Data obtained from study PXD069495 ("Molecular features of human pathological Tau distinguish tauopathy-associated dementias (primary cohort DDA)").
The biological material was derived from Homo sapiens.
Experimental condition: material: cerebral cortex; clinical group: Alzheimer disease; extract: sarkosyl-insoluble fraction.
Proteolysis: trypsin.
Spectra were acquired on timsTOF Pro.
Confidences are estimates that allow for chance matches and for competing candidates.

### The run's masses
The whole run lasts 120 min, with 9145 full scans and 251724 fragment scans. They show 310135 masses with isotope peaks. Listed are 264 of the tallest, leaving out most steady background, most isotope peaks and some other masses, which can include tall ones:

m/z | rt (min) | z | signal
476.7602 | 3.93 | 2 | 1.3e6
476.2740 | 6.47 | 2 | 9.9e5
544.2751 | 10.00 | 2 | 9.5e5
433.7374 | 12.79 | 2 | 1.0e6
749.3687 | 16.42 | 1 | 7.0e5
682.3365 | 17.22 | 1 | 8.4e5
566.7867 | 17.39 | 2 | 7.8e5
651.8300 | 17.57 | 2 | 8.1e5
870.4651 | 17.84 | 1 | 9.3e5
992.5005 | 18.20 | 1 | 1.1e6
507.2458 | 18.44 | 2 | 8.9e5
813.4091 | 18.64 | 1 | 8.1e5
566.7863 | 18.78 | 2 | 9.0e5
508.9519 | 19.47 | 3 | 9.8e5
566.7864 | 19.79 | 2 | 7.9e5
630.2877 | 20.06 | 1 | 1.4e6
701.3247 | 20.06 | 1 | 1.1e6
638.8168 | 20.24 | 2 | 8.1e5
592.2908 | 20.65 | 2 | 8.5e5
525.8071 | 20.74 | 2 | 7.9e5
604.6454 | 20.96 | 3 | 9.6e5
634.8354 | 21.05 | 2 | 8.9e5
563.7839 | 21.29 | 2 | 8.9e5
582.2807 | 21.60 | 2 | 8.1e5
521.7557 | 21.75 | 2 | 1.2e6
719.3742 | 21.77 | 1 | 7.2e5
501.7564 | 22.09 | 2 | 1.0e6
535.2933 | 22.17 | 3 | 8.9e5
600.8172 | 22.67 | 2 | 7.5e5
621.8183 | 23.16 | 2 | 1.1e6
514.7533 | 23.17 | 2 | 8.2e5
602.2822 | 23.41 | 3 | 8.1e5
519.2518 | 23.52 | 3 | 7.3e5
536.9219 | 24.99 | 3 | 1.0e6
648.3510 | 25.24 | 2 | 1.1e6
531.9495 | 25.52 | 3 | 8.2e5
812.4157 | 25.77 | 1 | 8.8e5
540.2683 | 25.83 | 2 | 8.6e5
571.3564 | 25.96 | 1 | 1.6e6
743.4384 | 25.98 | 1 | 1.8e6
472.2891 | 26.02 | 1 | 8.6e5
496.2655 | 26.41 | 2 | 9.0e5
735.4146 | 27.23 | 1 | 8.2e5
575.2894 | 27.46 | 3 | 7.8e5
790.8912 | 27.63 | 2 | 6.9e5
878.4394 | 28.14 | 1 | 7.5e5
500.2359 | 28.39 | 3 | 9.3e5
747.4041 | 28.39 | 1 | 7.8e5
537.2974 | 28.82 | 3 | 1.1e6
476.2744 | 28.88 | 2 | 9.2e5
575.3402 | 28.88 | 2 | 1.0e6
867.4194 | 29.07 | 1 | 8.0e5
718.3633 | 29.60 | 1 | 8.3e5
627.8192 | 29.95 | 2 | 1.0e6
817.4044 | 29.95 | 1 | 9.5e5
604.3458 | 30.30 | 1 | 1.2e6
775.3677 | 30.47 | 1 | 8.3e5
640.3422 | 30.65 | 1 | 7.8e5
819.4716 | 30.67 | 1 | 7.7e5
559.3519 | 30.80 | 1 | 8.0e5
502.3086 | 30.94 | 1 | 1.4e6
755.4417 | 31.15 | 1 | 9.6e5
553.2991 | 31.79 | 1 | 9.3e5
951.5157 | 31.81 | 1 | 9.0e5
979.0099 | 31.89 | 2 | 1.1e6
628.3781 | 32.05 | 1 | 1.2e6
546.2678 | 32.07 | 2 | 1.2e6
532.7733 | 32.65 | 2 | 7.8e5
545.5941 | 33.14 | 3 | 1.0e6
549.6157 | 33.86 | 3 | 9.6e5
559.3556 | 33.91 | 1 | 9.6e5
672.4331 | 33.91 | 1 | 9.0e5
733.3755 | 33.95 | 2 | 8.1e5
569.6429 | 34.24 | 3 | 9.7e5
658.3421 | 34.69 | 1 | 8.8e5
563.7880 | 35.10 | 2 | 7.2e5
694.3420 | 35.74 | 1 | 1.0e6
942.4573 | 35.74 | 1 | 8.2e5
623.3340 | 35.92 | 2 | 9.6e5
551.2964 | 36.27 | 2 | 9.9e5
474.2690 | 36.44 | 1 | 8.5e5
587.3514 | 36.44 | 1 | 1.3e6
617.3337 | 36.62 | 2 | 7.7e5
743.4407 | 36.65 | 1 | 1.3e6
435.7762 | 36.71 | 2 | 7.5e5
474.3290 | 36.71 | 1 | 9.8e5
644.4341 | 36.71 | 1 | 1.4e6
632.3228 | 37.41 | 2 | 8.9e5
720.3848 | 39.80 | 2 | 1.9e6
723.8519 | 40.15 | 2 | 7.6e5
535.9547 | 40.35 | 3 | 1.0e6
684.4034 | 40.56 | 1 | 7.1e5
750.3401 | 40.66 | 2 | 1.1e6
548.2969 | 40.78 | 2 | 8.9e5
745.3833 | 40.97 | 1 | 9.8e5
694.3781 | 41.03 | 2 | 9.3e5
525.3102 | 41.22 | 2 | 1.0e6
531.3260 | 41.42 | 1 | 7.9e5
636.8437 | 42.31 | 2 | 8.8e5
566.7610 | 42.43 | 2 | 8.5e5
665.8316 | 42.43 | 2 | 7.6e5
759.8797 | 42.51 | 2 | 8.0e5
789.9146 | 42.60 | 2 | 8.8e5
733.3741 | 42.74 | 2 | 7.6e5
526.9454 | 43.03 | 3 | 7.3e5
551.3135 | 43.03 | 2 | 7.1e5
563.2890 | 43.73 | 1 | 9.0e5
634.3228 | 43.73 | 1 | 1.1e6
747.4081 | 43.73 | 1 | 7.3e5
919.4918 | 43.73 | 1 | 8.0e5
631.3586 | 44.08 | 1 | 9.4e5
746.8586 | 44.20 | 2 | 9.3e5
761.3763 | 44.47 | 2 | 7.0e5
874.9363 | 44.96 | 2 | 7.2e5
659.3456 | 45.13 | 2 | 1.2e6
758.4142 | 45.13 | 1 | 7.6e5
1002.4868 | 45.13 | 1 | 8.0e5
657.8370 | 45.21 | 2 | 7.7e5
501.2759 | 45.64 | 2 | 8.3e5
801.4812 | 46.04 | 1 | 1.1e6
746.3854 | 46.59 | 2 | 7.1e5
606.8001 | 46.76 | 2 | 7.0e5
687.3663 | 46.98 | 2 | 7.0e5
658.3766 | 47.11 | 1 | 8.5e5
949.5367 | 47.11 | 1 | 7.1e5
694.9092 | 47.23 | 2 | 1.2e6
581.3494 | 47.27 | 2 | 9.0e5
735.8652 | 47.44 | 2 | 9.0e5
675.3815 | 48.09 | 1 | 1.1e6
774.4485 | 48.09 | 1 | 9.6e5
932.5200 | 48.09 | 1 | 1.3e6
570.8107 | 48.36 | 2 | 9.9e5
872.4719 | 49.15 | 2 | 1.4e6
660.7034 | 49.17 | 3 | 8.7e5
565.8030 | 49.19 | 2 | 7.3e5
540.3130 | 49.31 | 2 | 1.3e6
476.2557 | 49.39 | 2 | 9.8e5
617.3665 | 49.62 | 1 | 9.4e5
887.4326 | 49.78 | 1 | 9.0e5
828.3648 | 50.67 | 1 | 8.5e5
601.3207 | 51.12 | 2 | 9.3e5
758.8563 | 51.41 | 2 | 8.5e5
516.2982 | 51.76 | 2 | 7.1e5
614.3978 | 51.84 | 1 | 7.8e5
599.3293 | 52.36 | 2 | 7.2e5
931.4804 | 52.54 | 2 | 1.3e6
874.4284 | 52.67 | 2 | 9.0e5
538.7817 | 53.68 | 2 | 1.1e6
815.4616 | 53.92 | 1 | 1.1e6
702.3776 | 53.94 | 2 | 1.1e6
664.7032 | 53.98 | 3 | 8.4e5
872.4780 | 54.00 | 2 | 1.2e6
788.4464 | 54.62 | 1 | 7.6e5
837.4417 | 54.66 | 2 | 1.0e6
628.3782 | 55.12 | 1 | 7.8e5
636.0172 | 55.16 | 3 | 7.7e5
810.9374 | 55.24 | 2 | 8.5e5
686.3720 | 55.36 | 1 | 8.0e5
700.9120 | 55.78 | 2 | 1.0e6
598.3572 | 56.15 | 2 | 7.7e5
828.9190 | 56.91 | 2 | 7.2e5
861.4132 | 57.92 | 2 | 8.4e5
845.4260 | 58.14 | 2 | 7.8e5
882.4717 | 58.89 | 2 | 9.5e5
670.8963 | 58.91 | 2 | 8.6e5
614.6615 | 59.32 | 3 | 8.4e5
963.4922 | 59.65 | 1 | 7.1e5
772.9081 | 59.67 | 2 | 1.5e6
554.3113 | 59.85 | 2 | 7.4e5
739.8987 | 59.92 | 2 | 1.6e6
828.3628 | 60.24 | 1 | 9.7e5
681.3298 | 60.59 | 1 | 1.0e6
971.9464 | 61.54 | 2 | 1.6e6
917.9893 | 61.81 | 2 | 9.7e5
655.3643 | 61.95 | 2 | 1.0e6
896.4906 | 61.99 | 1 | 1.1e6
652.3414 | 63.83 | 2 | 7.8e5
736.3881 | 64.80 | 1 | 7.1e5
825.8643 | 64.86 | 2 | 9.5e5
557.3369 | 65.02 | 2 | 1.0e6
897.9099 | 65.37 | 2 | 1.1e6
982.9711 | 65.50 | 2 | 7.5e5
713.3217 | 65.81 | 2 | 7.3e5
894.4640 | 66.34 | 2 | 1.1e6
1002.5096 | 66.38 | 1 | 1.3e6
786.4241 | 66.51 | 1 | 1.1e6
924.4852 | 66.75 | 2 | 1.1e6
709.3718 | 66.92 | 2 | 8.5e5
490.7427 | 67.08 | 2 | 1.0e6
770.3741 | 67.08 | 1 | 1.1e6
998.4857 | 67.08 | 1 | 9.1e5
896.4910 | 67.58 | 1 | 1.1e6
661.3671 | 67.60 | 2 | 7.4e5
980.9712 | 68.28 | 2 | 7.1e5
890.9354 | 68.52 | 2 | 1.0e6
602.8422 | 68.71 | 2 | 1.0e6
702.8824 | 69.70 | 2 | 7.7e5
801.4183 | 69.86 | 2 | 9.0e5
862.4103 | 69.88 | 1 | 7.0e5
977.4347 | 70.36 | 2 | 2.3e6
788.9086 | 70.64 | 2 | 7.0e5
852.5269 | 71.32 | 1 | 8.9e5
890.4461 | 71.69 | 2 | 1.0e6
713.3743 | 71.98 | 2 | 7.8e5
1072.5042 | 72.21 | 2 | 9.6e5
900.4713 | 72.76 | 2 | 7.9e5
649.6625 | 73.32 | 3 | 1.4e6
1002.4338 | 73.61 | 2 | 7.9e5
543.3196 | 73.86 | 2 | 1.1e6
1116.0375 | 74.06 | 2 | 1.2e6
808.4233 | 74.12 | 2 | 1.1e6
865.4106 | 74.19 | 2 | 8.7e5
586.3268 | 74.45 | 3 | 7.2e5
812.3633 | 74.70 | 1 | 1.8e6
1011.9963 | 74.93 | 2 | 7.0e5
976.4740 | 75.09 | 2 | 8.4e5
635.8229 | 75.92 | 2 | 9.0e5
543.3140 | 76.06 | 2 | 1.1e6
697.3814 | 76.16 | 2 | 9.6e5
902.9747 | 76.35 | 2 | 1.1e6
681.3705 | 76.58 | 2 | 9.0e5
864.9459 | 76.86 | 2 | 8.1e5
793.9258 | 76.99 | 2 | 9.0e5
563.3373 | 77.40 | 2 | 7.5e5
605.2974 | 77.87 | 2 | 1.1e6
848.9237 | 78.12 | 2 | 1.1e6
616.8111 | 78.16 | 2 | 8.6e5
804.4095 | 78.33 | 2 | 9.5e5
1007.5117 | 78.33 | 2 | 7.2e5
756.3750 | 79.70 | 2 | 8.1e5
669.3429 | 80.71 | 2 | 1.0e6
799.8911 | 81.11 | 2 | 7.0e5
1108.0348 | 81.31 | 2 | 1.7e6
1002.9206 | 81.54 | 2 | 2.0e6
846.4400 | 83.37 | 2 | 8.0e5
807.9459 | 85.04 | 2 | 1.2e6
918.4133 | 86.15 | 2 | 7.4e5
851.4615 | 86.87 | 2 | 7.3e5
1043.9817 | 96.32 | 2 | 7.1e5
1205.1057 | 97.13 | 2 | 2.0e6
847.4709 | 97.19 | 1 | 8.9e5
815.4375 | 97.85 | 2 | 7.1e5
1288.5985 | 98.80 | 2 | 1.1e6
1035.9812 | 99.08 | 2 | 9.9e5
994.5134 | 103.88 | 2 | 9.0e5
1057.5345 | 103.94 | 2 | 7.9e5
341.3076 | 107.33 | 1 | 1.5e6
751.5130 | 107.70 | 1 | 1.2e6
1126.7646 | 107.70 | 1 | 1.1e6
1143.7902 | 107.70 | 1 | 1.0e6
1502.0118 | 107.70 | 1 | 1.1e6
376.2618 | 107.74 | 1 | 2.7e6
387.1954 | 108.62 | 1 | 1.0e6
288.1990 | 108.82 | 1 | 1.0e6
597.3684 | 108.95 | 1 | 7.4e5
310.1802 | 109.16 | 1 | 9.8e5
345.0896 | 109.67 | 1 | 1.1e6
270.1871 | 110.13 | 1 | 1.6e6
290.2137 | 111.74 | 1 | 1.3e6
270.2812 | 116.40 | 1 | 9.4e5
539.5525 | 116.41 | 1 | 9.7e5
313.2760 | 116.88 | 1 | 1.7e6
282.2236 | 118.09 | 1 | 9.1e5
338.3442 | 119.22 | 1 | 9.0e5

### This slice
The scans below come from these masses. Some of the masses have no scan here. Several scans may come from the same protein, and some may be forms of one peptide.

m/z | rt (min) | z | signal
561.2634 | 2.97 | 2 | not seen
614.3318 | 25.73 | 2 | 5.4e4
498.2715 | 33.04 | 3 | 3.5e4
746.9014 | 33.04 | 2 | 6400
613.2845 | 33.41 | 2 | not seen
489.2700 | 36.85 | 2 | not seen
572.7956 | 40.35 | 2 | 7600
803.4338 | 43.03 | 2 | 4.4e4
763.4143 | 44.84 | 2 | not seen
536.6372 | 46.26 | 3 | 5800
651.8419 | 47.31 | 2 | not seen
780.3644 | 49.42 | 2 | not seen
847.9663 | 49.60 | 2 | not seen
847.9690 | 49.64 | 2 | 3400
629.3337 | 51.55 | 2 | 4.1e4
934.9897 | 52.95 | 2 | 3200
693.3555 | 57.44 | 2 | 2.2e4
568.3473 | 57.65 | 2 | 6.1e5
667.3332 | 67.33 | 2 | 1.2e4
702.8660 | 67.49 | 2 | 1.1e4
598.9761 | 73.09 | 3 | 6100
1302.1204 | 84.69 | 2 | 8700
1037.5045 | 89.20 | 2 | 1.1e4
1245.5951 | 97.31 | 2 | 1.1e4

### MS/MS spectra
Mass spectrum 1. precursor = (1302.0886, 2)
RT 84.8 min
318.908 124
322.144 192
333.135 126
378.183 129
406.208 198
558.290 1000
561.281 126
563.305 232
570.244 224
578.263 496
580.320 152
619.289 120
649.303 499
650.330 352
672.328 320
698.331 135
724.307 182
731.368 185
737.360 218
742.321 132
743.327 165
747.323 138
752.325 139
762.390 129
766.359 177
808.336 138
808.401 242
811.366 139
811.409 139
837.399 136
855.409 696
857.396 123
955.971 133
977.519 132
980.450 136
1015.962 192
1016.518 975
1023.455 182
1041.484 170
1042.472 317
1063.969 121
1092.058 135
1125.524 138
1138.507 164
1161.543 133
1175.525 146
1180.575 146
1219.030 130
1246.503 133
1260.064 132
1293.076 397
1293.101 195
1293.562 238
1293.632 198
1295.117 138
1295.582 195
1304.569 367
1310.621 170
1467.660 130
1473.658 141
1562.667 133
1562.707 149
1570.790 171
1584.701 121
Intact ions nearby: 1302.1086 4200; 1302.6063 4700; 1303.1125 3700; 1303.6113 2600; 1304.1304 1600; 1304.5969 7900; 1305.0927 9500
Fragment matches:
* 558.290 = y5
* 672.328 = y6
* 1562.707 = y13
* 570.244 = b4
* 742.321 = b6
* 855.409 = b7
* 1041.484 = b9
* 1138.507 = b10
* 1467.660 = b13
* 378.183 = b3-18
* 724.307 = b6-18
* 837.399 = b7-18
* 1023.455 = b9-18
* 1293.076 = p-18^2+
* 1293.562 = p-17^2+
* 578.263 = IDWY internal
Likeliest peptide: FFTC[+71.0371]TAIGEPESIDWYNPQGEK
P(correct): 0.90
Protein: Neural cell adhesion molecule 2 (NCAM2, O15394)

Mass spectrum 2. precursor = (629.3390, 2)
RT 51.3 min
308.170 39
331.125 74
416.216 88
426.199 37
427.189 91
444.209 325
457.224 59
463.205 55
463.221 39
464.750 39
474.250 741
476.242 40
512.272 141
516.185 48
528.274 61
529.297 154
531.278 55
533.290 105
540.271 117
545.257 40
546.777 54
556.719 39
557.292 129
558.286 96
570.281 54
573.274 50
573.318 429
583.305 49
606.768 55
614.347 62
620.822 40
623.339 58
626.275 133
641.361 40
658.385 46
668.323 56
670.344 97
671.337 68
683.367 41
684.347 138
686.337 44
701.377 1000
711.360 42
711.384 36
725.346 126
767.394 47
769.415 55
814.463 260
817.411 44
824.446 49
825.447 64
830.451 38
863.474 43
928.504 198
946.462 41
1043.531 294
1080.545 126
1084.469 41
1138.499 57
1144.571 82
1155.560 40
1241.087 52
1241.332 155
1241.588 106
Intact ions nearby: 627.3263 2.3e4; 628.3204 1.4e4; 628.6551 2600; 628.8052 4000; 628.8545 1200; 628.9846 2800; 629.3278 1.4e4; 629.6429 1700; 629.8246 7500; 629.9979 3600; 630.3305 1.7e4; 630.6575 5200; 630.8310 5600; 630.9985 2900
Fragment matches:
* 474.250 = y4
* 573.318 = y5
* 701.377 = y6
* 814.463 = y7
* 928.504 = y8
* 1043.531 = y9
* 1144.571 = y10
* 444.209 = b4
* 557.292 = b5
* 457.224 = y4-17
* 684.347 = y6-17
* 426.199 = b4-18
* 540.271 = b5-17
* 668.323 = b6-17
* 767.394 = b7-17
* 416.216 = a4
* 529.297 = a5
* 620.822 = p-17^2+
* 331.125 = TDN internal
Likeliest peptide: LTDNIQVPMAR
P(correct): 0.99
Protein: AP-3 complex subunit beta-2 (AP3B2, Q13367)

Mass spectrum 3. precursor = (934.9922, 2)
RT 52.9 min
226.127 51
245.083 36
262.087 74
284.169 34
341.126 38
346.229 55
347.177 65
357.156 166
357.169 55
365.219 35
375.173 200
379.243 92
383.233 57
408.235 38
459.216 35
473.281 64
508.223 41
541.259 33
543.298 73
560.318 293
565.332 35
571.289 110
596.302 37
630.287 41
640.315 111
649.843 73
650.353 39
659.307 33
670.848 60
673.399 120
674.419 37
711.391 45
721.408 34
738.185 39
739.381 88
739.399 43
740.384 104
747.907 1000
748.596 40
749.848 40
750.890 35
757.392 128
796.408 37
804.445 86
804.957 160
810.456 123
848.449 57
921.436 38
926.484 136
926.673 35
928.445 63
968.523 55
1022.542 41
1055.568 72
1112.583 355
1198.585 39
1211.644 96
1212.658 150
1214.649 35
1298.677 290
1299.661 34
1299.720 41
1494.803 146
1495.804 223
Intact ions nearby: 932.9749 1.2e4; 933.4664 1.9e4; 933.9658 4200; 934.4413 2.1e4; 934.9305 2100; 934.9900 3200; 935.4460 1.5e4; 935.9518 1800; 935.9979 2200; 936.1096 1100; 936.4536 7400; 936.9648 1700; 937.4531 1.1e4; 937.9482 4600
Fragment matches:
* 473.281 = y4
* 560.318 = y5
* 673.399 = y6
* 810.456 = y7
* 968.523 = y9
* 1055.568 = y10
* 1112.583 = y11
* 1211.644 = y12
* 1298.677 = y13
* 649.843 = y13^2+
* 1494.803 = y15
* 747.907 = y15^2+
* 804.445 = y16^2+
* 262.087 = b2
* 375.173 = b3
* 571.289 = b5
* 757.392 = b7
* 543.298 = y5-17
* 739.399 = y15-17^2+
* 357.156 = b3-18
* 640.315 = b6-18
* 739.381 = b7-18
* 796.408 = b8-18
* 347.177 = a3
* 926.484 = p-17^2+
* 1495.804 = y15 isotope
Likeliest peptide: C[+71.0371]SLPVSVGSSAHLSQGLR
P(correct): 0.99
Protein: Actin-binding LIM protein 2 (ABLIM2, Q6H8Q1)

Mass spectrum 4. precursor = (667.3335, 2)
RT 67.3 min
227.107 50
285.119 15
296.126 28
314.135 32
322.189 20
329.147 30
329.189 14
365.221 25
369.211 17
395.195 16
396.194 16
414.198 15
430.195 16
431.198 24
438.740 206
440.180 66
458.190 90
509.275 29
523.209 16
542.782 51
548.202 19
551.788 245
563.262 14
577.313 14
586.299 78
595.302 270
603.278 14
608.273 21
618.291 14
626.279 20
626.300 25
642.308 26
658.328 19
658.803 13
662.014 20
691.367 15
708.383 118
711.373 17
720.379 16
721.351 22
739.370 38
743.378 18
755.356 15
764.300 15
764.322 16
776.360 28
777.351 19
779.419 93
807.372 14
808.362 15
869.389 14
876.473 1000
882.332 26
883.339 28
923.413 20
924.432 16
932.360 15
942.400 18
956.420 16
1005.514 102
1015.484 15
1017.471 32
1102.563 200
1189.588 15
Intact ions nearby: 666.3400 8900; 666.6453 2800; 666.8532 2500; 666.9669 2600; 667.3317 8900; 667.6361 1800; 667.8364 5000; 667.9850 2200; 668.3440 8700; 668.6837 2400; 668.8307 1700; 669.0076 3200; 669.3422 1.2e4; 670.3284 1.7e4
Fragment matches:
* 322.189 = y2
* 595.302 = y4
* 708.383 = y5
* 779.419 = y6
* 876.473 = y7
* 438.740 = y7^2+
* 1005.514 = y8
* 1102.563 = y9
* 551.788 = y9^2+
* 1189.588 = y10
* 329.147 = b4
* 458.190 = b5
* 626.279 = b7
* 739.370 = b8
* 691.367 = y5-17
* 542.782 = y9-18^2+
* 586.299 = y10-18^2+
* 440.180 = b5-18
* 608.273 = b7-18
* 721.351 = b8-18
* 430.195 = a5
* 658.328 = p-18^2+
* 296.126 = SPE-18 internal
* 314.135 = SPE internal
* 369.211 = PAIS internal
* 395.195 = PEPA internal
Likeliest peptide: SGSPEPAISWFR
P(correct): 0.99
Protein: Neural cell adhesion molecule 2 (NCAM2, O15394)

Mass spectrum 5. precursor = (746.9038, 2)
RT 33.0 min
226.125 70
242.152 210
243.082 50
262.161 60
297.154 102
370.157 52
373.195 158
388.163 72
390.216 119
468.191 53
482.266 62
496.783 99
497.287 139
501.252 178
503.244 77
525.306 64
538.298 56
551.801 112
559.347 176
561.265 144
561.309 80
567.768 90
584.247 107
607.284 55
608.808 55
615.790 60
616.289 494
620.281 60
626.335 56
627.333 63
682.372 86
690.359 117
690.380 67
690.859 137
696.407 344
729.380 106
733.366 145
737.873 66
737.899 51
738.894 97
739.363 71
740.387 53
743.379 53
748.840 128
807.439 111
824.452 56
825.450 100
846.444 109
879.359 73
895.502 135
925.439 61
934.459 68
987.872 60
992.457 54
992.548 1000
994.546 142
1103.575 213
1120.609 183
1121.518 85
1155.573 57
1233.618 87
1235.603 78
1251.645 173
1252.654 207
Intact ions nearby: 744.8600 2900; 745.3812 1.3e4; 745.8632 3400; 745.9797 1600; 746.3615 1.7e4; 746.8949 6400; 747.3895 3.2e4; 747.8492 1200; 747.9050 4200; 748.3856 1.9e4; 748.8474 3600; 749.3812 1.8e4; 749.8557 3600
Fragment matches:
* 559.347 = y5
* 696.407 = y6
* 824.452 = y7
* 895.502 = y8
* 992.548 = y9
* 496.783 = y9^2+
* 1120.609 = y10
* 1251.645 = y11
* 626.335 = y11^2+
* 690.359 = y12^2+
* 242.152 = b2
* 373.195 = b3
* 501.252 = b4
* 934.459 = b8
* 1233.618 = b11
* 807.439 = y7-17
* 1103.575 = y10-17
* 551.801 = y10-18^2+
* 737.899 = p-18^2+
* 297.154 = QPA internal
* 388.163 = QMQ internal
* 620.281 = PAQHGE internal
* 690.859 = y12^2+ isotope
* 1252.654 = y11 isotope
Likeliest peptide: LQMQPAQHGEIIK
P(correct): 0.99
Protein: AP-3 complex subunit beta-2 (AP3B2, Q13367) (or a close relative)

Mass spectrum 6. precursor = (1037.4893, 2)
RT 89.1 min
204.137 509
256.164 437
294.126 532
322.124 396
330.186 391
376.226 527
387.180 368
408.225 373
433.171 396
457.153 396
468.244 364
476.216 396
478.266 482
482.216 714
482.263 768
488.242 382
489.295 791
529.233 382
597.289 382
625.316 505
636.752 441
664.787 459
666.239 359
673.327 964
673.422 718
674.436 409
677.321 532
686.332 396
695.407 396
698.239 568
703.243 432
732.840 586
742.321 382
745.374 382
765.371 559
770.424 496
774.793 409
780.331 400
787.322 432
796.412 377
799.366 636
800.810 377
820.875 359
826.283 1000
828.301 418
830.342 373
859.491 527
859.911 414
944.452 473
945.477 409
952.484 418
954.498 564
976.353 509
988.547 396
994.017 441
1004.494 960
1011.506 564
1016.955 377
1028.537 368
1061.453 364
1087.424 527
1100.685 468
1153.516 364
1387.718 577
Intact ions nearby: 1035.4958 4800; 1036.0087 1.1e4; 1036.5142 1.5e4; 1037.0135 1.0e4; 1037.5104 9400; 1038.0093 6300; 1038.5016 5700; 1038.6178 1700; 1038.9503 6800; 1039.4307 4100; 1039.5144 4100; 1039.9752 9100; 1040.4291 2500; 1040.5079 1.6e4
Fragment matches:
* 204.137 = y2
* 673.422 = y7
* 859.491 = y9
* 988.547 = y10
* 322.124 = b2
* 698.239 = b5
* 826.283 = b6
* 294.126 = a2
Likeliest peptide: C[+71.0371]FSC[+71.0371]DQFIEGEVVSALGK
P(correct): 0.90
Protein: Actin-binding LIM protein 2 (ABLIM2, Q6H8Q1)

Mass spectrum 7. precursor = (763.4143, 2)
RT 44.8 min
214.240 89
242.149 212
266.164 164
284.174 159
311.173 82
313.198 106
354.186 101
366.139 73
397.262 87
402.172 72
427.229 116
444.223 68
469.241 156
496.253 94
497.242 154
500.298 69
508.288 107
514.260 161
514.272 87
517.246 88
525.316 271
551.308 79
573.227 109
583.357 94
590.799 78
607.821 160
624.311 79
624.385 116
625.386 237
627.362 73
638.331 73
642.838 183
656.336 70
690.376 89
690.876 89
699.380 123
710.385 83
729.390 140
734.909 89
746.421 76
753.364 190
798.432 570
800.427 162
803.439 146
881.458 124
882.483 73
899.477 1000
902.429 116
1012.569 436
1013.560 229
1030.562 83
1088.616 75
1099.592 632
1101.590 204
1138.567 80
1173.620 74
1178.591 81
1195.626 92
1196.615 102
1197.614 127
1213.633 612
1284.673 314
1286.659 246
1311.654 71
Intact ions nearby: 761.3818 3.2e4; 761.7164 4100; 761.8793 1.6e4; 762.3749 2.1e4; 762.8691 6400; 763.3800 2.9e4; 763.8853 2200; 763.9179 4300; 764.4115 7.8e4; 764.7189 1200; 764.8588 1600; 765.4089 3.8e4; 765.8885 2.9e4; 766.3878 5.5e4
Fragment matches:
* 284.174 = y2
* 397.262 = y3
* 525.316 = y4
* 624.385 = y5
* 798.432 = y6
* 899.477 = y7
* 1012.569 = y8
* 1099.592 = y9
* 1213.633 = y10
* 1284.673 = y11
* 642.838 = y11^2+
* 699.380 = y12^2+
* 734.909 = y13^2+
* 242.149 = b3
* 427.229 = b5
* 514.260 = b6
* 902.429 = b9
* 266.164 = y2-18
* 508.288 = y4-17
* 881.458 = y7-18
* 1195.626 = y10-18
* 1196.615 = y10-17
* 690.376 = y12-18^2+
* 690.876 = y12-17^2+
* 496.253 = b6-18
* 497.242 = b6-17
* 710.385 = b8-18
* 1197.614 = y10-17 isotope
Likeliest peptide: GAIANSLTC[+71.0371]VQLHK
P(correct): 0.99
Protein: Disco-interacting protein 2 homolog C (DIP2C, Q9Y2E4)

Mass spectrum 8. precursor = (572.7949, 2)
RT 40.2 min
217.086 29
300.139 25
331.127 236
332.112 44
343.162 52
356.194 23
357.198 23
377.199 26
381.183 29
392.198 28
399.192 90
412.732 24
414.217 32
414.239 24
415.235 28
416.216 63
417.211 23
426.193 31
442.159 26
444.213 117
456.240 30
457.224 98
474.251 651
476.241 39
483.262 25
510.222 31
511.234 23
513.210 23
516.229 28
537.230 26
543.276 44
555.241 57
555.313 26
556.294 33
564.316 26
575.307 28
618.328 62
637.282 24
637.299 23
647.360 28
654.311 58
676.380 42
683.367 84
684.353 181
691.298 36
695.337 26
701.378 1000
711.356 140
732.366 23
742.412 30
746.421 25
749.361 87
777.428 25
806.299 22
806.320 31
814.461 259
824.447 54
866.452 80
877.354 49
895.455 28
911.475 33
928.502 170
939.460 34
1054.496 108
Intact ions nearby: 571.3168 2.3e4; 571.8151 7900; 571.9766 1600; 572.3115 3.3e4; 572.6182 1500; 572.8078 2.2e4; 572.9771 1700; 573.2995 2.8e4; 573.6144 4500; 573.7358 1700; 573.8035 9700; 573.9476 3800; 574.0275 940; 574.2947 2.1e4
Relative to scan 2, the neutral mass is about 113.09 Da lighter. Shared peaks include that scan's y4, y6, y7 and y8. Shifted by that mass: that scan's b4 to 331.127 (b3 here), b5 to 444.213 (b4 here).
Fragment matches:
* 377.199 = y3
* 474.251 = y4
* 701.378 = y6
* 814.461 = y7
* 928.502 = y8
* 217.086 = b2
* 331.127 = b3
* 444.213 = b4
* 457.224 = y4-17
* 556.294 = y5-17
* 684.353 = y6-17
* 911.475 = y8-17
* 456.240 = y8-17^2+
* 426.193 = b4-18
* 555.241 = b5-17
* 654.311 = b6-17
* 416.216 = a4
* 300.139 = PMA internal
* 343.162 = DNI internal
* 356.194 = NIQ internal
Likeliest peptide: TDNIQVPMAR
P(correct): 0.99
Protein: AP-3 complex subunit beta-2 (AP3B2, Q13367)

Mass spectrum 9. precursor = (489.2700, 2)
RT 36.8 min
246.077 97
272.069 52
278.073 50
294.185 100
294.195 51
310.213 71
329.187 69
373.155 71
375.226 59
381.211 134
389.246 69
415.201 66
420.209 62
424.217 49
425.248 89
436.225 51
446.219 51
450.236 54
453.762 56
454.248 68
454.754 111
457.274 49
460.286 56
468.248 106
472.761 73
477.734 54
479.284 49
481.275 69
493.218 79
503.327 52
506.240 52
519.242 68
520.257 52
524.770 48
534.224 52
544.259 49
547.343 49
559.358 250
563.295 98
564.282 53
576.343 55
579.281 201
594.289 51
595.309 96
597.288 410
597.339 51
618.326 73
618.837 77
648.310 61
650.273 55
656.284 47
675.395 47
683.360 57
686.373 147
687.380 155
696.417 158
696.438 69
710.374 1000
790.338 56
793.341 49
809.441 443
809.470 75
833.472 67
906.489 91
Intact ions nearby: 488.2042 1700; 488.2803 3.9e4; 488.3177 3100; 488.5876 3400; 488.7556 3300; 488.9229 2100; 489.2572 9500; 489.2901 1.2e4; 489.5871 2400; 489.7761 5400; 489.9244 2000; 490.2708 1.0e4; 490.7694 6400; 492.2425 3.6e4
Fragment matches:
* 294.185 = y2
* 381.211 = y3
* 468.248 = y4
* 597.288 = y5
* 710.374 = y6
* 809.441 = y7
* 906.489 = y8
* 450.236 = y4-18
* 579.281 = y5-18
* 310.213 = PVL internal
Likeliest peptide: APVLESSFK
P(correct): 0.99
Protein: AP-3 complex subunit beta-2 (AP3B2, Q13367)

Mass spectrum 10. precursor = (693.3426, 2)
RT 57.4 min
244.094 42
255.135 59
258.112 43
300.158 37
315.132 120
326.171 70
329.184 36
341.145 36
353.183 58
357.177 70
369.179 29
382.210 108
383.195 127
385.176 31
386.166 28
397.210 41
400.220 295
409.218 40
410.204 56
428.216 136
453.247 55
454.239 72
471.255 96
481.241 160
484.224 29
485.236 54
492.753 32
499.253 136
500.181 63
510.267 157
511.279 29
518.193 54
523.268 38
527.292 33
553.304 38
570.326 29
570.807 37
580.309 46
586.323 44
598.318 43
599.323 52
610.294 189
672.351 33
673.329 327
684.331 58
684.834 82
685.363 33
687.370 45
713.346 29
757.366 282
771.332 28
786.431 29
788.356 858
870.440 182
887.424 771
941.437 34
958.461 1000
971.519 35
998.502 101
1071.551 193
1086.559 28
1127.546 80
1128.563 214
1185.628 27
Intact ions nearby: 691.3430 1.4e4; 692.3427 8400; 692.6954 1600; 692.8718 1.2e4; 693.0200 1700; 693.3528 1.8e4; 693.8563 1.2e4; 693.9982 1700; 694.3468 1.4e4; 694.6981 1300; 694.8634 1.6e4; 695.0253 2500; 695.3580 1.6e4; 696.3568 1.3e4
Fragment matches:
* 409.218 = y3
* 510.267 = y4
* 673.329 = y5
* 788.356 = y6
* 887.424 = y7
* 958.461 = y8
* 1071.551 = y9
* 1128.563 = y10
* 258.112 = b3
* 315.132 = b4
* 428.216 = b5
* 499.253 = b6
* 598.318 = b7
* 713.346 = b8
* 771.332 = y6-17
* 386.166 = y6-17^2+
* 941.437 = y8-17
* 410.204 = b5-18
* 481.241 = b6-18
* 580.309 = b7-18
* 400.220 = a5
* 471.255 = a6
* 570.326 = a7
* 684.331 = p-18^2+
* 244.094 = GEG internal
* 300.158 = EGL internal
* 357.177 = GEGL internal
* 684.834 = p-18^2+ isotope
Likeliest peptide: AGEGLAVDYTFSR
P(correct): 0.99
Protein: AP-3 complex subunit beta-2 (AP3B2, Q13367)

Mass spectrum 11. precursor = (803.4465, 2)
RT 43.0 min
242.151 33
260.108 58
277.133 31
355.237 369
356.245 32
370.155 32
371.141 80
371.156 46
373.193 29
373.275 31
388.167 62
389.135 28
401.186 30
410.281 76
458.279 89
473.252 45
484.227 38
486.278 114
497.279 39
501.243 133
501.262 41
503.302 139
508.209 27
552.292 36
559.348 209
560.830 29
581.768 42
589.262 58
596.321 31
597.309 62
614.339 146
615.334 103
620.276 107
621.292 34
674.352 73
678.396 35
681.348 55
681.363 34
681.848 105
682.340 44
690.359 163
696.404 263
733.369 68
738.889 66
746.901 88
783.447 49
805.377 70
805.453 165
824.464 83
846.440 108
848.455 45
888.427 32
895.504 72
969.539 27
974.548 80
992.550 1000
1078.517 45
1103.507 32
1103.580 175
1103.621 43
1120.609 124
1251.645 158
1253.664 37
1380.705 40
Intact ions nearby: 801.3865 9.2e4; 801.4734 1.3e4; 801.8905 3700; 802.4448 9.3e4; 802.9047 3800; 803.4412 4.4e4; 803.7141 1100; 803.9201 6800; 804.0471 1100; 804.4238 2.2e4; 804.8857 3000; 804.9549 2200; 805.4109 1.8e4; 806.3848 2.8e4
Against scan 5, this peptide measures about 113.09 Da heavier. The peaks in common include that scan's y5, y6, y7, y8, y9, y10, y11 and y12^2+. Moved by the same mass: that scan's b2 to 355.237 (b3 here), b3 to 486.278 (b4 here), b4 to 614.339 (b5 here).
Fragment matches:
* 373.275 = y3
* 559.348 = y5
* 696.404 = y6
* 824.464 = y7
* 895.504 = y8
* 992.550 = y9
* 1120.609 = y10
* 1251.645 = y11
* 690.359 = y12^2+
* 746.901 = y13^2+
* 355.237 = b3
* 486.278 = b4
* 614.339 = b5
* 678.396 = y6-18
* 974.548 = y9-18
* 1103.580 = y10-17
* 552.292 = y10-17^2+
* 681.348 = y12-18^2+
* 681.848 = y12-17^2+
* 596.321 = b5-18
* 597.309 = b5-17
* 458.279 = a4
* 242.151 = LQ internal
* 260.108 = QM internal
* 373.193 = LQM internal
* 388.167 = QMQ internal
* 620.276 = PAQHGE internal
Likeliest peptide: LLQMQPAQHGEIIK
P(correct): 0.99
Protein: AP-3 complex subunit beta-2 (AP3B2, Q13367) (or a close relative)

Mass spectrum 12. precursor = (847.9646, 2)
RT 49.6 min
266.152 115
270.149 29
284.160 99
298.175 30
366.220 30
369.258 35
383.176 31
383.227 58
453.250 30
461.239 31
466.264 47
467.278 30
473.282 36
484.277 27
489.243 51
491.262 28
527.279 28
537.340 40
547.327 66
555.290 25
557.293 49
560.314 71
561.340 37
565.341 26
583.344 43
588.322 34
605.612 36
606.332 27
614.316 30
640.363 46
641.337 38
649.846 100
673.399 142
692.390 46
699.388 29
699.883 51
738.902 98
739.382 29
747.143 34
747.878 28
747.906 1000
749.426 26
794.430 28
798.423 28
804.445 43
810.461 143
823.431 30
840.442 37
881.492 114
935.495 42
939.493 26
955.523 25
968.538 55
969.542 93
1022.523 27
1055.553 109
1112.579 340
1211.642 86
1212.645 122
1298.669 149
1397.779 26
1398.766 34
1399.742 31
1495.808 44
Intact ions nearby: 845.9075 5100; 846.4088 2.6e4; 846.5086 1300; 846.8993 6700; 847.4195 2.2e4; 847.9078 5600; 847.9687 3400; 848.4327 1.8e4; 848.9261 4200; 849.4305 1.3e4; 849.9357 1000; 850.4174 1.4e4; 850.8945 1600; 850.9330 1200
Against scan 3, this peptide measures about 174.06 Da lighter. Recurring here: scan 3's y9, y10, y11, y12, y13, y13^2+, y15^2+ and y16^2+. Moved by the same mass: scan 3's b7 to 583.344 (b6 here).
Fragment matches:
* 473.282 = y4
* 560.314 = y5
* 673.399 = y6
* 810.461 = y7
* 881.492 = y8
* 968.538 = y9
* 1055.553 = y10
* 1112.579 = y11
* 1211.642 = y12
* 606.332 = y12^2+
* 1298.669 = y13
* 649.846 = y13^2+
* 699.388 = y14^2+
* 747.906 = y15^2+
* 804.445 = y16^2+
* 298.175 = b3
* 484.277 = b5
* 583.344 = b6
* 640.363 = b7
* 1022.523 = b11
* 641.337 = y13-17^2+
* 738.902 = y15-18^2+
* 739.382 = y15-17^2+
* 466.264 = b5-18
* 565.341 = b6-18
* 284.160 = PVS internal
* 383.227 = PVSV internal
* 527.279 = PVSVGS internal
* 1212.645 = y12 isotope
Likeliest peptide: SLPVSVGSSAHLSQGLR
P(correct): 0.99
Protein: Actin-binding LIM protein 2 (ABLIM2, Q6H8Q1)

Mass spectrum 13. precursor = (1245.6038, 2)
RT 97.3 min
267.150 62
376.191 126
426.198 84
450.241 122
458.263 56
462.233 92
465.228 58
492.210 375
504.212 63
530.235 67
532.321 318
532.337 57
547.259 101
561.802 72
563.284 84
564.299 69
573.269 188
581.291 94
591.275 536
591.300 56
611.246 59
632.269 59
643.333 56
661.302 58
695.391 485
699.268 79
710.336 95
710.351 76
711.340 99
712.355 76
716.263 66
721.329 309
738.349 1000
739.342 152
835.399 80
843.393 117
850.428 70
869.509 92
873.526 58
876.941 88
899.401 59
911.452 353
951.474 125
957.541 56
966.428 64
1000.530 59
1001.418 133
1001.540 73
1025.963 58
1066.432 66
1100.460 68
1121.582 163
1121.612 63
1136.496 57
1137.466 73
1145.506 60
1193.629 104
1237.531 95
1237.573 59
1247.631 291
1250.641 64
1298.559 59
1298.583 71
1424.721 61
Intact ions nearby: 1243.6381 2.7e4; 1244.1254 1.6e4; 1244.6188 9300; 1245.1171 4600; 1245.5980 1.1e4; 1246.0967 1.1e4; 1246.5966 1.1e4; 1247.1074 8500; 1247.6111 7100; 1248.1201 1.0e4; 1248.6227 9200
Fragment matches:
* 532.321 = y4
* 695.391 = y5
* 911.452 = y7
* 1121.612 = y9
* 712.355 = y13^2+
* 876.941 = y16^2+
* 492.210 = b4
* 591.275 = b5
* 738.349 = b6
* 835.399 = b7
* 966.428 = b8
* 1298.583 = b12
* 573.269 = b5-18
* 721.329 = b6-17
* 1136.496 = b10-18
* 563.284 = a5
* 710.351 = a6
* 504.212 = PMTSS internal
Likeliest peptide: NTFEVFPMTSSGAPISEYPFIR
P(correct): 0.99
Protein: Disco-interacting protein 2 homolog C (DIP2C, Q9Y2E4)

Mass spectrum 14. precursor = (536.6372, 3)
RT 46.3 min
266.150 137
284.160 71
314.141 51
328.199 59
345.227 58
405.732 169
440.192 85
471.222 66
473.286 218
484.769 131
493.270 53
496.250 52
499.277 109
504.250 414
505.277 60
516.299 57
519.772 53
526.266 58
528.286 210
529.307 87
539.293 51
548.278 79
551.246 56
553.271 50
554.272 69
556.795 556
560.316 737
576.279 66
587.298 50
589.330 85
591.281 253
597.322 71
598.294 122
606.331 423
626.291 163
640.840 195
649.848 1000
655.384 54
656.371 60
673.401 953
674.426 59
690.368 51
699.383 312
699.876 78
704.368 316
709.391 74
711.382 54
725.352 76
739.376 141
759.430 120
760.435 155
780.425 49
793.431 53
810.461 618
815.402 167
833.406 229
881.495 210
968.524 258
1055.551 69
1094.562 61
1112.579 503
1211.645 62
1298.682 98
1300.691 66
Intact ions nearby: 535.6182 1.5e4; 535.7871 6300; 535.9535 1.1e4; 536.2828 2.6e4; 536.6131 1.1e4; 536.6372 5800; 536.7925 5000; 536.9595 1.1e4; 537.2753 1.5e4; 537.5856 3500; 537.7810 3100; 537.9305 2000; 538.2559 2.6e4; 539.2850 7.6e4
Compared with scan 12, the neutral mass is about 87.02 Da lighter. Recurring here: that scan's y9, y10, y11, y12, y12^2+, y13, y13^2+ and y14^2+.
Fragment matches:
* 345.227 = y3
* 473.286 = y4
* 560.316 = y5
* 673.401 = y6
* 810.461 = y7
* 405.732 = y7^2+
* 881.495 = y8
* 968.524 = y9
* 484.769 = y9^2+
* 1055.551 = y10
* 528.286 = y10^2+
* 1112.579 = y11
* 556.795 = y11^2+
* 1211.645 = y12
* 606.331 = y12^2+
* 1298.682 = y13
* 649.848 = y13^2+
* 699.383 = y14^2+
* 328.199 = y3-17
* 655.384 = y6-18
* 656.371 = y6-17
* 793.431 = y7-17
* 519.772 = y10-17^2+
* 1094.562 = y11-18
* 548.278 = y11-17^2+
* 597.322 = y12-18^2+
* 640.840 = y13-18^2+
* 690.368 = y14-18^2+
* 709.391 = b8-18
* 780.425 = b9-18
* 266.150 = PVS-18 internal
* 284.160 = PVS internal
Likeliest peptide: LPVSVGSSAHLSQGLR
P(correct): 0.99
Protein: Actin-binding LIM protein 2 (ABLIM2, Q6H8Q1)

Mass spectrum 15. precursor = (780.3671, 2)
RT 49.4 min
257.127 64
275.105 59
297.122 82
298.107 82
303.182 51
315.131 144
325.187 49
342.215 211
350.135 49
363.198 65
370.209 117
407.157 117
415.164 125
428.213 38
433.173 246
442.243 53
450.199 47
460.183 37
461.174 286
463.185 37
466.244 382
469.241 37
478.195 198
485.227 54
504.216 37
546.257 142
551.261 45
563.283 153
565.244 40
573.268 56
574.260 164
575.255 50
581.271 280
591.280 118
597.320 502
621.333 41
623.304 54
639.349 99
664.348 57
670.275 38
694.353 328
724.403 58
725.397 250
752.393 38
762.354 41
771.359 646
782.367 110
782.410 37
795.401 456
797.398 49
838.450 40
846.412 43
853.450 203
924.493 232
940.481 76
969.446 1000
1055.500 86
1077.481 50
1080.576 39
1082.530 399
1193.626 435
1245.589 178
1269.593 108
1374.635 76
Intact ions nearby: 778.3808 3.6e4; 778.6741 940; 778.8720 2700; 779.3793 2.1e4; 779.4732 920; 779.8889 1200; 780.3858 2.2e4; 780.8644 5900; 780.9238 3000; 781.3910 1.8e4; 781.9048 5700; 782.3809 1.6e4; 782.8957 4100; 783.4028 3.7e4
Fragment matches:
* 303.182 = y2
* 466.244 = y3
* 581.271 = y4
* 694.353 = y5
* 795.401 = y6
* 969.446 = y7
* 485.227 = y7^2+
* 1082.530 = y8
* 1245.589 = y9
* 623.304 = y9^2+
* 1374.635 = y10
* 315.131 = b3
* 478.195 = b4
* 591.280 = b5
* 297.122 = b3-18
* 298.107 = b3-17
* 460.183 = b4-18
* 461.174 = b4-17
* 573.268 = b5-18
* 574.260 = b5-17
* 450.199 = a4
* 563.283 = a5
* 771.359 = p-18^2+
* 350.135 = GEY internal
* 407.157 = DYQ internal
* 504.216 = C[+71.0371]TLD internal
Likeliest peptide: QGEYIC[+71.0371]TLDYQR
P(correct): 0.99
Protein: Actin-binding LIM protein 2 (ABLIM2, Q6H8Q1)

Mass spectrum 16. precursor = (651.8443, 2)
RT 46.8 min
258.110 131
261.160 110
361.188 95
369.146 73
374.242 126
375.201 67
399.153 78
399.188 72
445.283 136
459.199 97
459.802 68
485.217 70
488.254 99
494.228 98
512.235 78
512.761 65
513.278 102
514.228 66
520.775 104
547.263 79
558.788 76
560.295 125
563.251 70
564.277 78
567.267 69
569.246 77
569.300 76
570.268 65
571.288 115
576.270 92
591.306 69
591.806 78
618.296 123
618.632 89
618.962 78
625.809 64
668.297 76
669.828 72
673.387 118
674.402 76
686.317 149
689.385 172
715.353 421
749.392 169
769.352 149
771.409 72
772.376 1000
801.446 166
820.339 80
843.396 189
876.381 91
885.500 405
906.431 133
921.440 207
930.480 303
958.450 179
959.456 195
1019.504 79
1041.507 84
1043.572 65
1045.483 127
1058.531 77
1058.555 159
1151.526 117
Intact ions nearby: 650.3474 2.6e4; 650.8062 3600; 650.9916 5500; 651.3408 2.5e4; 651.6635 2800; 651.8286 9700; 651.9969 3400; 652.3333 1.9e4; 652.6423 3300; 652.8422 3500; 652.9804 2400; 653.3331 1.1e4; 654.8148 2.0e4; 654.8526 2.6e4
Fragment matches:
* 261.160 = y2
* 374.242 = y3
* 445.283 = y4
* 560.295 = y5
* 673.387 = y6
* 801.446 = y7
* 930.480 = y8
* 1058.555 = y9
* 1041.507 = y9-17
* 520.775 = y9-18^2+
Likeliest peptide: MLQEQLDAINK
P(correct): 0.99
Protein: Liprin-alpha-1 (PPFIA1, Q13136) (or a close relative)

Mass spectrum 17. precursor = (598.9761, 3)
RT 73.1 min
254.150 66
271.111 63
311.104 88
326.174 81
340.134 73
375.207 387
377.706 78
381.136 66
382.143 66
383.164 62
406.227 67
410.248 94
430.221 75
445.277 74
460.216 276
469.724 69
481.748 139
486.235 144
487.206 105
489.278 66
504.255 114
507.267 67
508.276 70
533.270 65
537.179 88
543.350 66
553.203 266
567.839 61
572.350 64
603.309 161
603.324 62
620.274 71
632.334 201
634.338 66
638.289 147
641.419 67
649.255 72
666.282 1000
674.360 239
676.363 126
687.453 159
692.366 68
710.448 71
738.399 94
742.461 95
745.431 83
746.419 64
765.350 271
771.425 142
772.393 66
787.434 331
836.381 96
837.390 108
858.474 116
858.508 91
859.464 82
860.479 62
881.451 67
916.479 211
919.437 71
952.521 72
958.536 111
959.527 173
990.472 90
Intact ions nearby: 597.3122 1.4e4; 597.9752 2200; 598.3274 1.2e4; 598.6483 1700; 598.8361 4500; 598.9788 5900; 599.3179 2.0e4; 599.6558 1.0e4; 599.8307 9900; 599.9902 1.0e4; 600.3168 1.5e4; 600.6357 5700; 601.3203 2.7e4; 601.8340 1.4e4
Fragment matches:
* 375.207 = y3
* 504.255 = y4
* 603.324 = y5
* 674.360 = y6
* 787.434 = y7
* 858.474 = y8
* 959.527 = y9
* 772.393 = y15^2+
* 553.203 = b5
* 666.282 = b6
* 765.350 = b7
* 836.381 = b8
* 486.235 = y4-18
* 507.267 = y10-17^2+
* 649.255 = b6-17
* 919.437 = b9-18
* 460.216 = b9-18^2+
* 990.472 = b10-18
* 638.289 = a6
Likeliest peptide: HNADDIVATALAVEPMK
P(correct): 0.99
Protein: Disco-interacting protein 2 homolog C (DIP2C, Q9Y2E4)

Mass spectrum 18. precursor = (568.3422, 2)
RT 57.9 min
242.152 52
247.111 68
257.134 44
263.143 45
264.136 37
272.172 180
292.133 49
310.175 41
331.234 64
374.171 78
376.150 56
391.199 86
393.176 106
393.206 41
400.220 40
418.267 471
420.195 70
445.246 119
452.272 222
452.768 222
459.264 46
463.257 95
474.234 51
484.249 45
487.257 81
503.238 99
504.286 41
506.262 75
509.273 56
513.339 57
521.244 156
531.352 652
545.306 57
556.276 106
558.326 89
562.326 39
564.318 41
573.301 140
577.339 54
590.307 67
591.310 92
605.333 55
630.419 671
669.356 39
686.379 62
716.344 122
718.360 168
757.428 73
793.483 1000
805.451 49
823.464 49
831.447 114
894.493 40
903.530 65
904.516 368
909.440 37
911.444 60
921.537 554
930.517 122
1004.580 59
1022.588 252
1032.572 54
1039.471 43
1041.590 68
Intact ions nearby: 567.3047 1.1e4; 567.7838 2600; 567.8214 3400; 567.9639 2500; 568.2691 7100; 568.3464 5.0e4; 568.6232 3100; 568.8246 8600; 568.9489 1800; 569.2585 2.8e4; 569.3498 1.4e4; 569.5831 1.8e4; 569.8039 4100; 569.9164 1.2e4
Fragment matches:
* 331.234 = y3
* 418.267 = y4
* 531.352 = y5
* 630.419 = y6
* 793.483 = y7
* 921.537 = y8
* 1022.588 = y9
* 506.262 = b4
* 605.333 = b5
* 805.451 = b7
* 513.339 = y5-18
* 903.530 = y8-18
* 904.516 = y8-17
* 452.272 = y8-18^2+
* 1004.580 = y9-18
* 577.339 = a5
* 391.199 = QYV internal
* 393.176 = TQY internal
* 463.257 = YVLS internal
* 504.286 = QYVL internal
Likeliest peptide: LTQYVLSLAK
P(correct): 0.99
Protein: AP-3 complex subunit beta-2 (AP3B2, Q13367)

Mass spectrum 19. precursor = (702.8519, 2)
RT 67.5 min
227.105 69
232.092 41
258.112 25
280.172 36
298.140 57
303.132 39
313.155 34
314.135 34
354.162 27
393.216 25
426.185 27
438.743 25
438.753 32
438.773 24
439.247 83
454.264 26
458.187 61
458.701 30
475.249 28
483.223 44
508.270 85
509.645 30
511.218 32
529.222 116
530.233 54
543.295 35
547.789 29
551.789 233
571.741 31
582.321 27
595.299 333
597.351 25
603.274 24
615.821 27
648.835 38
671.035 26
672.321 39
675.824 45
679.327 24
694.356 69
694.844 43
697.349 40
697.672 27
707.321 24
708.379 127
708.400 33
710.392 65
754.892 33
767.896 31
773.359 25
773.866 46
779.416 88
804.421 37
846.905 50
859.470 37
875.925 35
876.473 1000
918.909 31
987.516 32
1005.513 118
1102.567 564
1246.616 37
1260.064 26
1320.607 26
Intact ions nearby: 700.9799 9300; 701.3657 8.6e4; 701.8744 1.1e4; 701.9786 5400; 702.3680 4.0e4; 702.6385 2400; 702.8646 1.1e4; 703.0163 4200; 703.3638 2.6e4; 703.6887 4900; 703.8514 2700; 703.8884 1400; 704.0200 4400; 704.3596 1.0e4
Against scan 4, this peptide measures about 71.04 Da heavier. Recurring here: that scan's y4, y5, y6, y7, y7^2+, y8, y9 and y9^2+. Moved by the same mass: that scan's b5 to 529.222 (b6 here).
Fragment matches:
* 508.270 = y3
* 595.299 = y4
* 708.379 = y5
* 779.416 = y6
* 876.473 = y7
* 438.743 = y7^2+
* 1005.513 = y8
* 1102.567 = y9
* 551.789 = y9^2+
* 1246.616 = y11
* 303.132 = b4
* 529.222 = b6
* 987.516 = y8-18
* 511.218 = b6-18
* 227.105 = PE internal
* 232.092 = SGS internal
* 298.140 = EPA internal
* 314.135 = SPE internal
Likeliest peptide: ASGSPEPAISWFR
P(correct): 0.99
Protein: Neural cell adhesion molecule 2 (NCAM2, O15394)

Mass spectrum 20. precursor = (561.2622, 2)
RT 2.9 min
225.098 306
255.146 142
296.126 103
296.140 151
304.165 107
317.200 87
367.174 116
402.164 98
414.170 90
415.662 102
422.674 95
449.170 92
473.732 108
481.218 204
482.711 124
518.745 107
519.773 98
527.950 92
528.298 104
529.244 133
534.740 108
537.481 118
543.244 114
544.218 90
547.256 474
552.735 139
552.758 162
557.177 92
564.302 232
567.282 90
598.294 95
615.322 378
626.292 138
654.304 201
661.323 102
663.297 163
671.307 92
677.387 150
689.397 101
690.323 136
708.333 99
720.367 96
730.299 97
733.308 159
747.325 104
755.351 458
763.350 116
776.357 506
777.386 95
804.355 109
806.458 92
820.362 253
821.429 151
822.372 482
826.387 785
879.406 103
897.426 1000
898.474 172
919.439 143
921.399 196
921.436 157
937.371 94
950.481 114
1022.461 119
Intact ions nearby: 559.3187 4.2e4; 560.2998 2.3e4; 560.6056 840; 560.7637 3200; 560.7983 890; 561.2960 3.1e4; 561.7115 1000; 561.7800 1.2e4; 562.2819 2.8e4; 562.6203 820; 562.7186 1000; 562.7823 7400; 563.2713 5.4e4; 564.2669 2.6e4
Fragment matches:
* 654.304 = y5
* 755.351 = y6
* 826.387 = y7
* 897.426 = y8
* 225.098 = b2
* 296.140 = b3
* 367.174 = b4
* 626.292 = b7
* 879.406 = y8-18
* 598.294 = a7
Likeliest peptide: SHAATSAFC[+71.0371]R
P(correct): 0.99
Protein: Disco-interacting protein 2 homolog C (DIP2C, Q9Y2E4)

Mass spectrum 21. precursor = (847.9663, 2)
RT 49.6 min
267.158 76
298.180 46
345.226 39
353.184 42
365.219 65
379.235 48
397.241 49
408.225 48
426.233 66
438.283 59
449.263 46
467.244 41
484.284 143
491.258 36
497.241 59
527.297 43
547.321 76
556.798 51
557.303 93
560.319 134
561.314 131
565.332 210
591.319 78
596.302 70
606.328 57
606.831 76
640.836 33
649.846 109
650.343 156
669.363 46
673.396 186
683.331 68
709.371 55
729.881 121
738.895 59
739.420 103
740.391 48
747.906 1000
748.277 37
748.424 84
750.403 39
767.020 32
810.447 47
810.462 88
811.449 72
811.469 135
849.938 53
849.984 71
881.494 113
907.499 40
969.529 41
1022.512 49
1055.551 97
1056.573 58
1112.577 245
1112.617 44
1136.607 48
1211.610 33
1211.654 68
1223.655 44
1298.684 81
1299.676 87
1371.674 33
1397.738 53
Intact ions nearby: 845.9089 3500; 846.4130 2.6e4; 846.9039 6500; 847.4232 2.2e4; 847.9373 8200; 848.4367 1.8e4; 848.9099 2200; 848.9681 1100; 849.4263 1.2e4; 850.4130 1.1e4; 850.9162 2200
Same precursor as scan 12 and at about the same time. The peaks in common include scan 12's y8, y10, y11, y12, y12^2+, y13, y13^2+ and y15^2+.
Fragment matches:
* 345.226 = y3
* 560.319 = y5
* 673.396 = y6
* 810.462 = y7
* 881.494 = y8
* 1055.551 = y10
* 1112.577 = y11
* 556.798 = y11^2+
* 1211.654 = y12
* 606.328 = y12^2+
* 1298.684 = y13
* 649.846 = y13^2+
* 1397.738 = y14
* 747.906 = y15^2+
* 298.180 = b3
* 397.241 = b4
* 484.284 = b5
* 1022.512 = b11
* 640.836 = y13-18^2+
* 738.895 = y15-18^2+
* 379.235 = b4-18
* 565.332 = b6-18
* 606.831 = y12^2+ isotope
* 650.343 = y13^2+ isotope
* 1299.676 = y13 isotope
Likeliest peptide: SLPVSVGSSAHLSQGLR
P(correct): 0.99
Protein: Actin-binding LIM protein 2 (ABLIM2, Q6H8Q1)

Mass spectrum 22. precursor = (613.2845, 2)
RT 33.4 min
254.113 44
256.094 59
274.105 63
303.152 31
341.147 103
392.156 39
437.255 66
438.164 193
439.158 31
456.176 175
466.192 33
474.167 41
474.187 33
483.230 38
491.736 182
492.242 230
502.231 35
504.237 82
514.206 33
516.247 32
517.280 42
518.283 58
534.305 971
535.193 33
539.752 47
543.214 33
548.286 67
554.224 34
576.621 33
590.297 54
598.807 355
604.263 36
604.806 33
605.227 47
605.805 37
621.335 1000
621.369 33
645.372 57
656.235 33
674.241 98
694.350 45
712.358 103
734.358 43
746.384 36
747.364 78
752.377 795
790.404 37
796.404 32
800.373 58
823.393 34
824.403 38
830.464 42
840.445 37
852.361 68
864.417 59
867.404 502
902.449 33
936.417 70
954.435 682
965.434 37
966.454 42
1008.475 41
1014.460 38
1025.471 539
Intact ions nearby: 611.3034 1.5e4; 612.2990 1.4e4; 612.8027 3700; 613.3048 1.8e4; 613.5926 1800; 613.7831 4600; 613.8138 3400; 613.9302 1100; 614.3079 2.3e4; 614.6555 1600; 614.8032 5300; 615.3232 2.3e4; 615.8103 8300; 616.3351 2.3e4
Fragment matches:
* 437.255 = y3
* 534.305 = y4
* 621.335 = y5
* 752.377 = y6
* 867.404 = y7
* 954.435 = y8
* 1025.471 = y9
* 474.187 = b5
* 605.227 = b6
* 517.280 = y4-17
* 734.358 = y6-18
* 936.417 = y8-18
* 504.237 = y9-18^2+
* 539.752 = y10-18^2+
* 254.113 = b3-18
* 341.147 = b4-18
* 456.176 = b5-18
* 674.241 = b7-18
* 256.094 = ASD-18 internal
* 274.105 = ASD internal
Likeliest peptide: EAASDMSPYVR
P(correct): 0.99
Protein: AP-3 complex subunit beta-2 (AP3B2, Q13367)

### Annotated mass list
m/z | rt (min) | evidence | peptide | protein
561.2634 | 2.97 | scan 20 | SHAATSAFC[+71.0371]R | DIP2C
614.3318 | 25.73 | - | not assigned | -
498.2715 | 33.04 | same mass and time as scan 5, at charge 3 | LQMQPAQHGEIIK | AP3B2 (or a close relative)
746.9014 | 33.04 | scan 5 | LQMQPAQHGEIIK | AP3B2 (or a close relative)
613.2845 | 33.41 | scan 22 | EAASDMSPYVR | AP3B2
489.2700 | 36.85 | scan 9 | APVLESSFK | AP3B2
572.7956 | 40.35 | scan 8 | TDNIQVPMAR | AP3B2
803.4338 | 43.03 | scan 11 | LLQMQPAQHGEIIK | AP3B2 (or a close relative)
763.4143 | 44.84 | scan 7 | GAIANSLTC[+71.0371]VQLHK | DIP2C
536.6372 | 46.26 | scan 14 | LPVSVGSSAHLSQGLR | ABLIM2
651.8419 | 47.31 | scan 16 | MLQEQLDAINK | PPFIA1 (or a close relative)
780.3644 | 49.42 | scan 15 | QGEYIC[+71.0371]TLDYQR | ABLIM2
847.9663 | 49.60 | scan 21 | SLPVSVGSSAHLSQGLR | ABLIM2
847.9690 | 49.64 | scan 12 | SLPVSVGSSAHLSQGLR | ABLIM2
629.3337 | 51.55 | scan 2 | LTDNIQVPMAR | AP3B2
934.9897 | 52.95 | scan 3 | C[+71.0371]SLPVSVGSSAHLSQGLR | ABLIM2
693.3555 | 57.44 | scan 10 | AGEGLAVDYTFSR | AP3B2
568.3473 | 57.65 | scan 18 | LTQYVLSLAK | AP3B2
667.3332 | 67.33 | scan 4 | SGSPEPAISWFR | NCAM2
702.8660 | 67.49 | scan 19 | ASGSPEPAISWFR | NCAM2
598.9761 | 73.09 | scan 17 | HNADDIVATALAVEPMK | DIP2C
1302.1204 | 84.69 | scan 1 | FFTC[+71.0371]TAIGEPESIDWYNPQGEK | NCAM2
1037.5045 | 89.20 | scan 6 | C[+71.0371]FSC[+71.0371]DQFIEGEVVSALGK | ABLIM2
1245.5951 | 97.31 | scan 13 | NTFEVFPMTSSGAPISEYPFIR | DIP2C

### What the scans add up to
- Scans 1, 4 and 19: 3 peptides of Neural cell adhesion molecule 2 (NCAM2, O15394). These scans cover residues 39-60 and 234-246 of its 837 residues.
- Scans 2, 5, 8, 9, 10, 11, 18 and 22: 8 peptides of AP-3 complex subunit beta-2 (AP3B2, Q13367). These scans cover residues 152-162, 473-486, 491-501, 559-568, 609-617 and 867-879 of its 1082 residues. 2 of the peptides could also come from a close relative.
- Scans 3, 6, 12, 14, 15 and 21: 5 peptides of Actin-binding LIM protein 2 (ABLIM2, Q6H8Q1). These scans cover residues 66-77, 83-100 and 134-151 of its 611 residues.
- Scans 7, 13, 17 and 20: 4 peptides of Disco-interacting protein 2 homolog C (DIP2C, Q9Y2E4). These scans cover residues 753-774, 804-820, 996-1009 and 1153-1162 of its 1556 residues.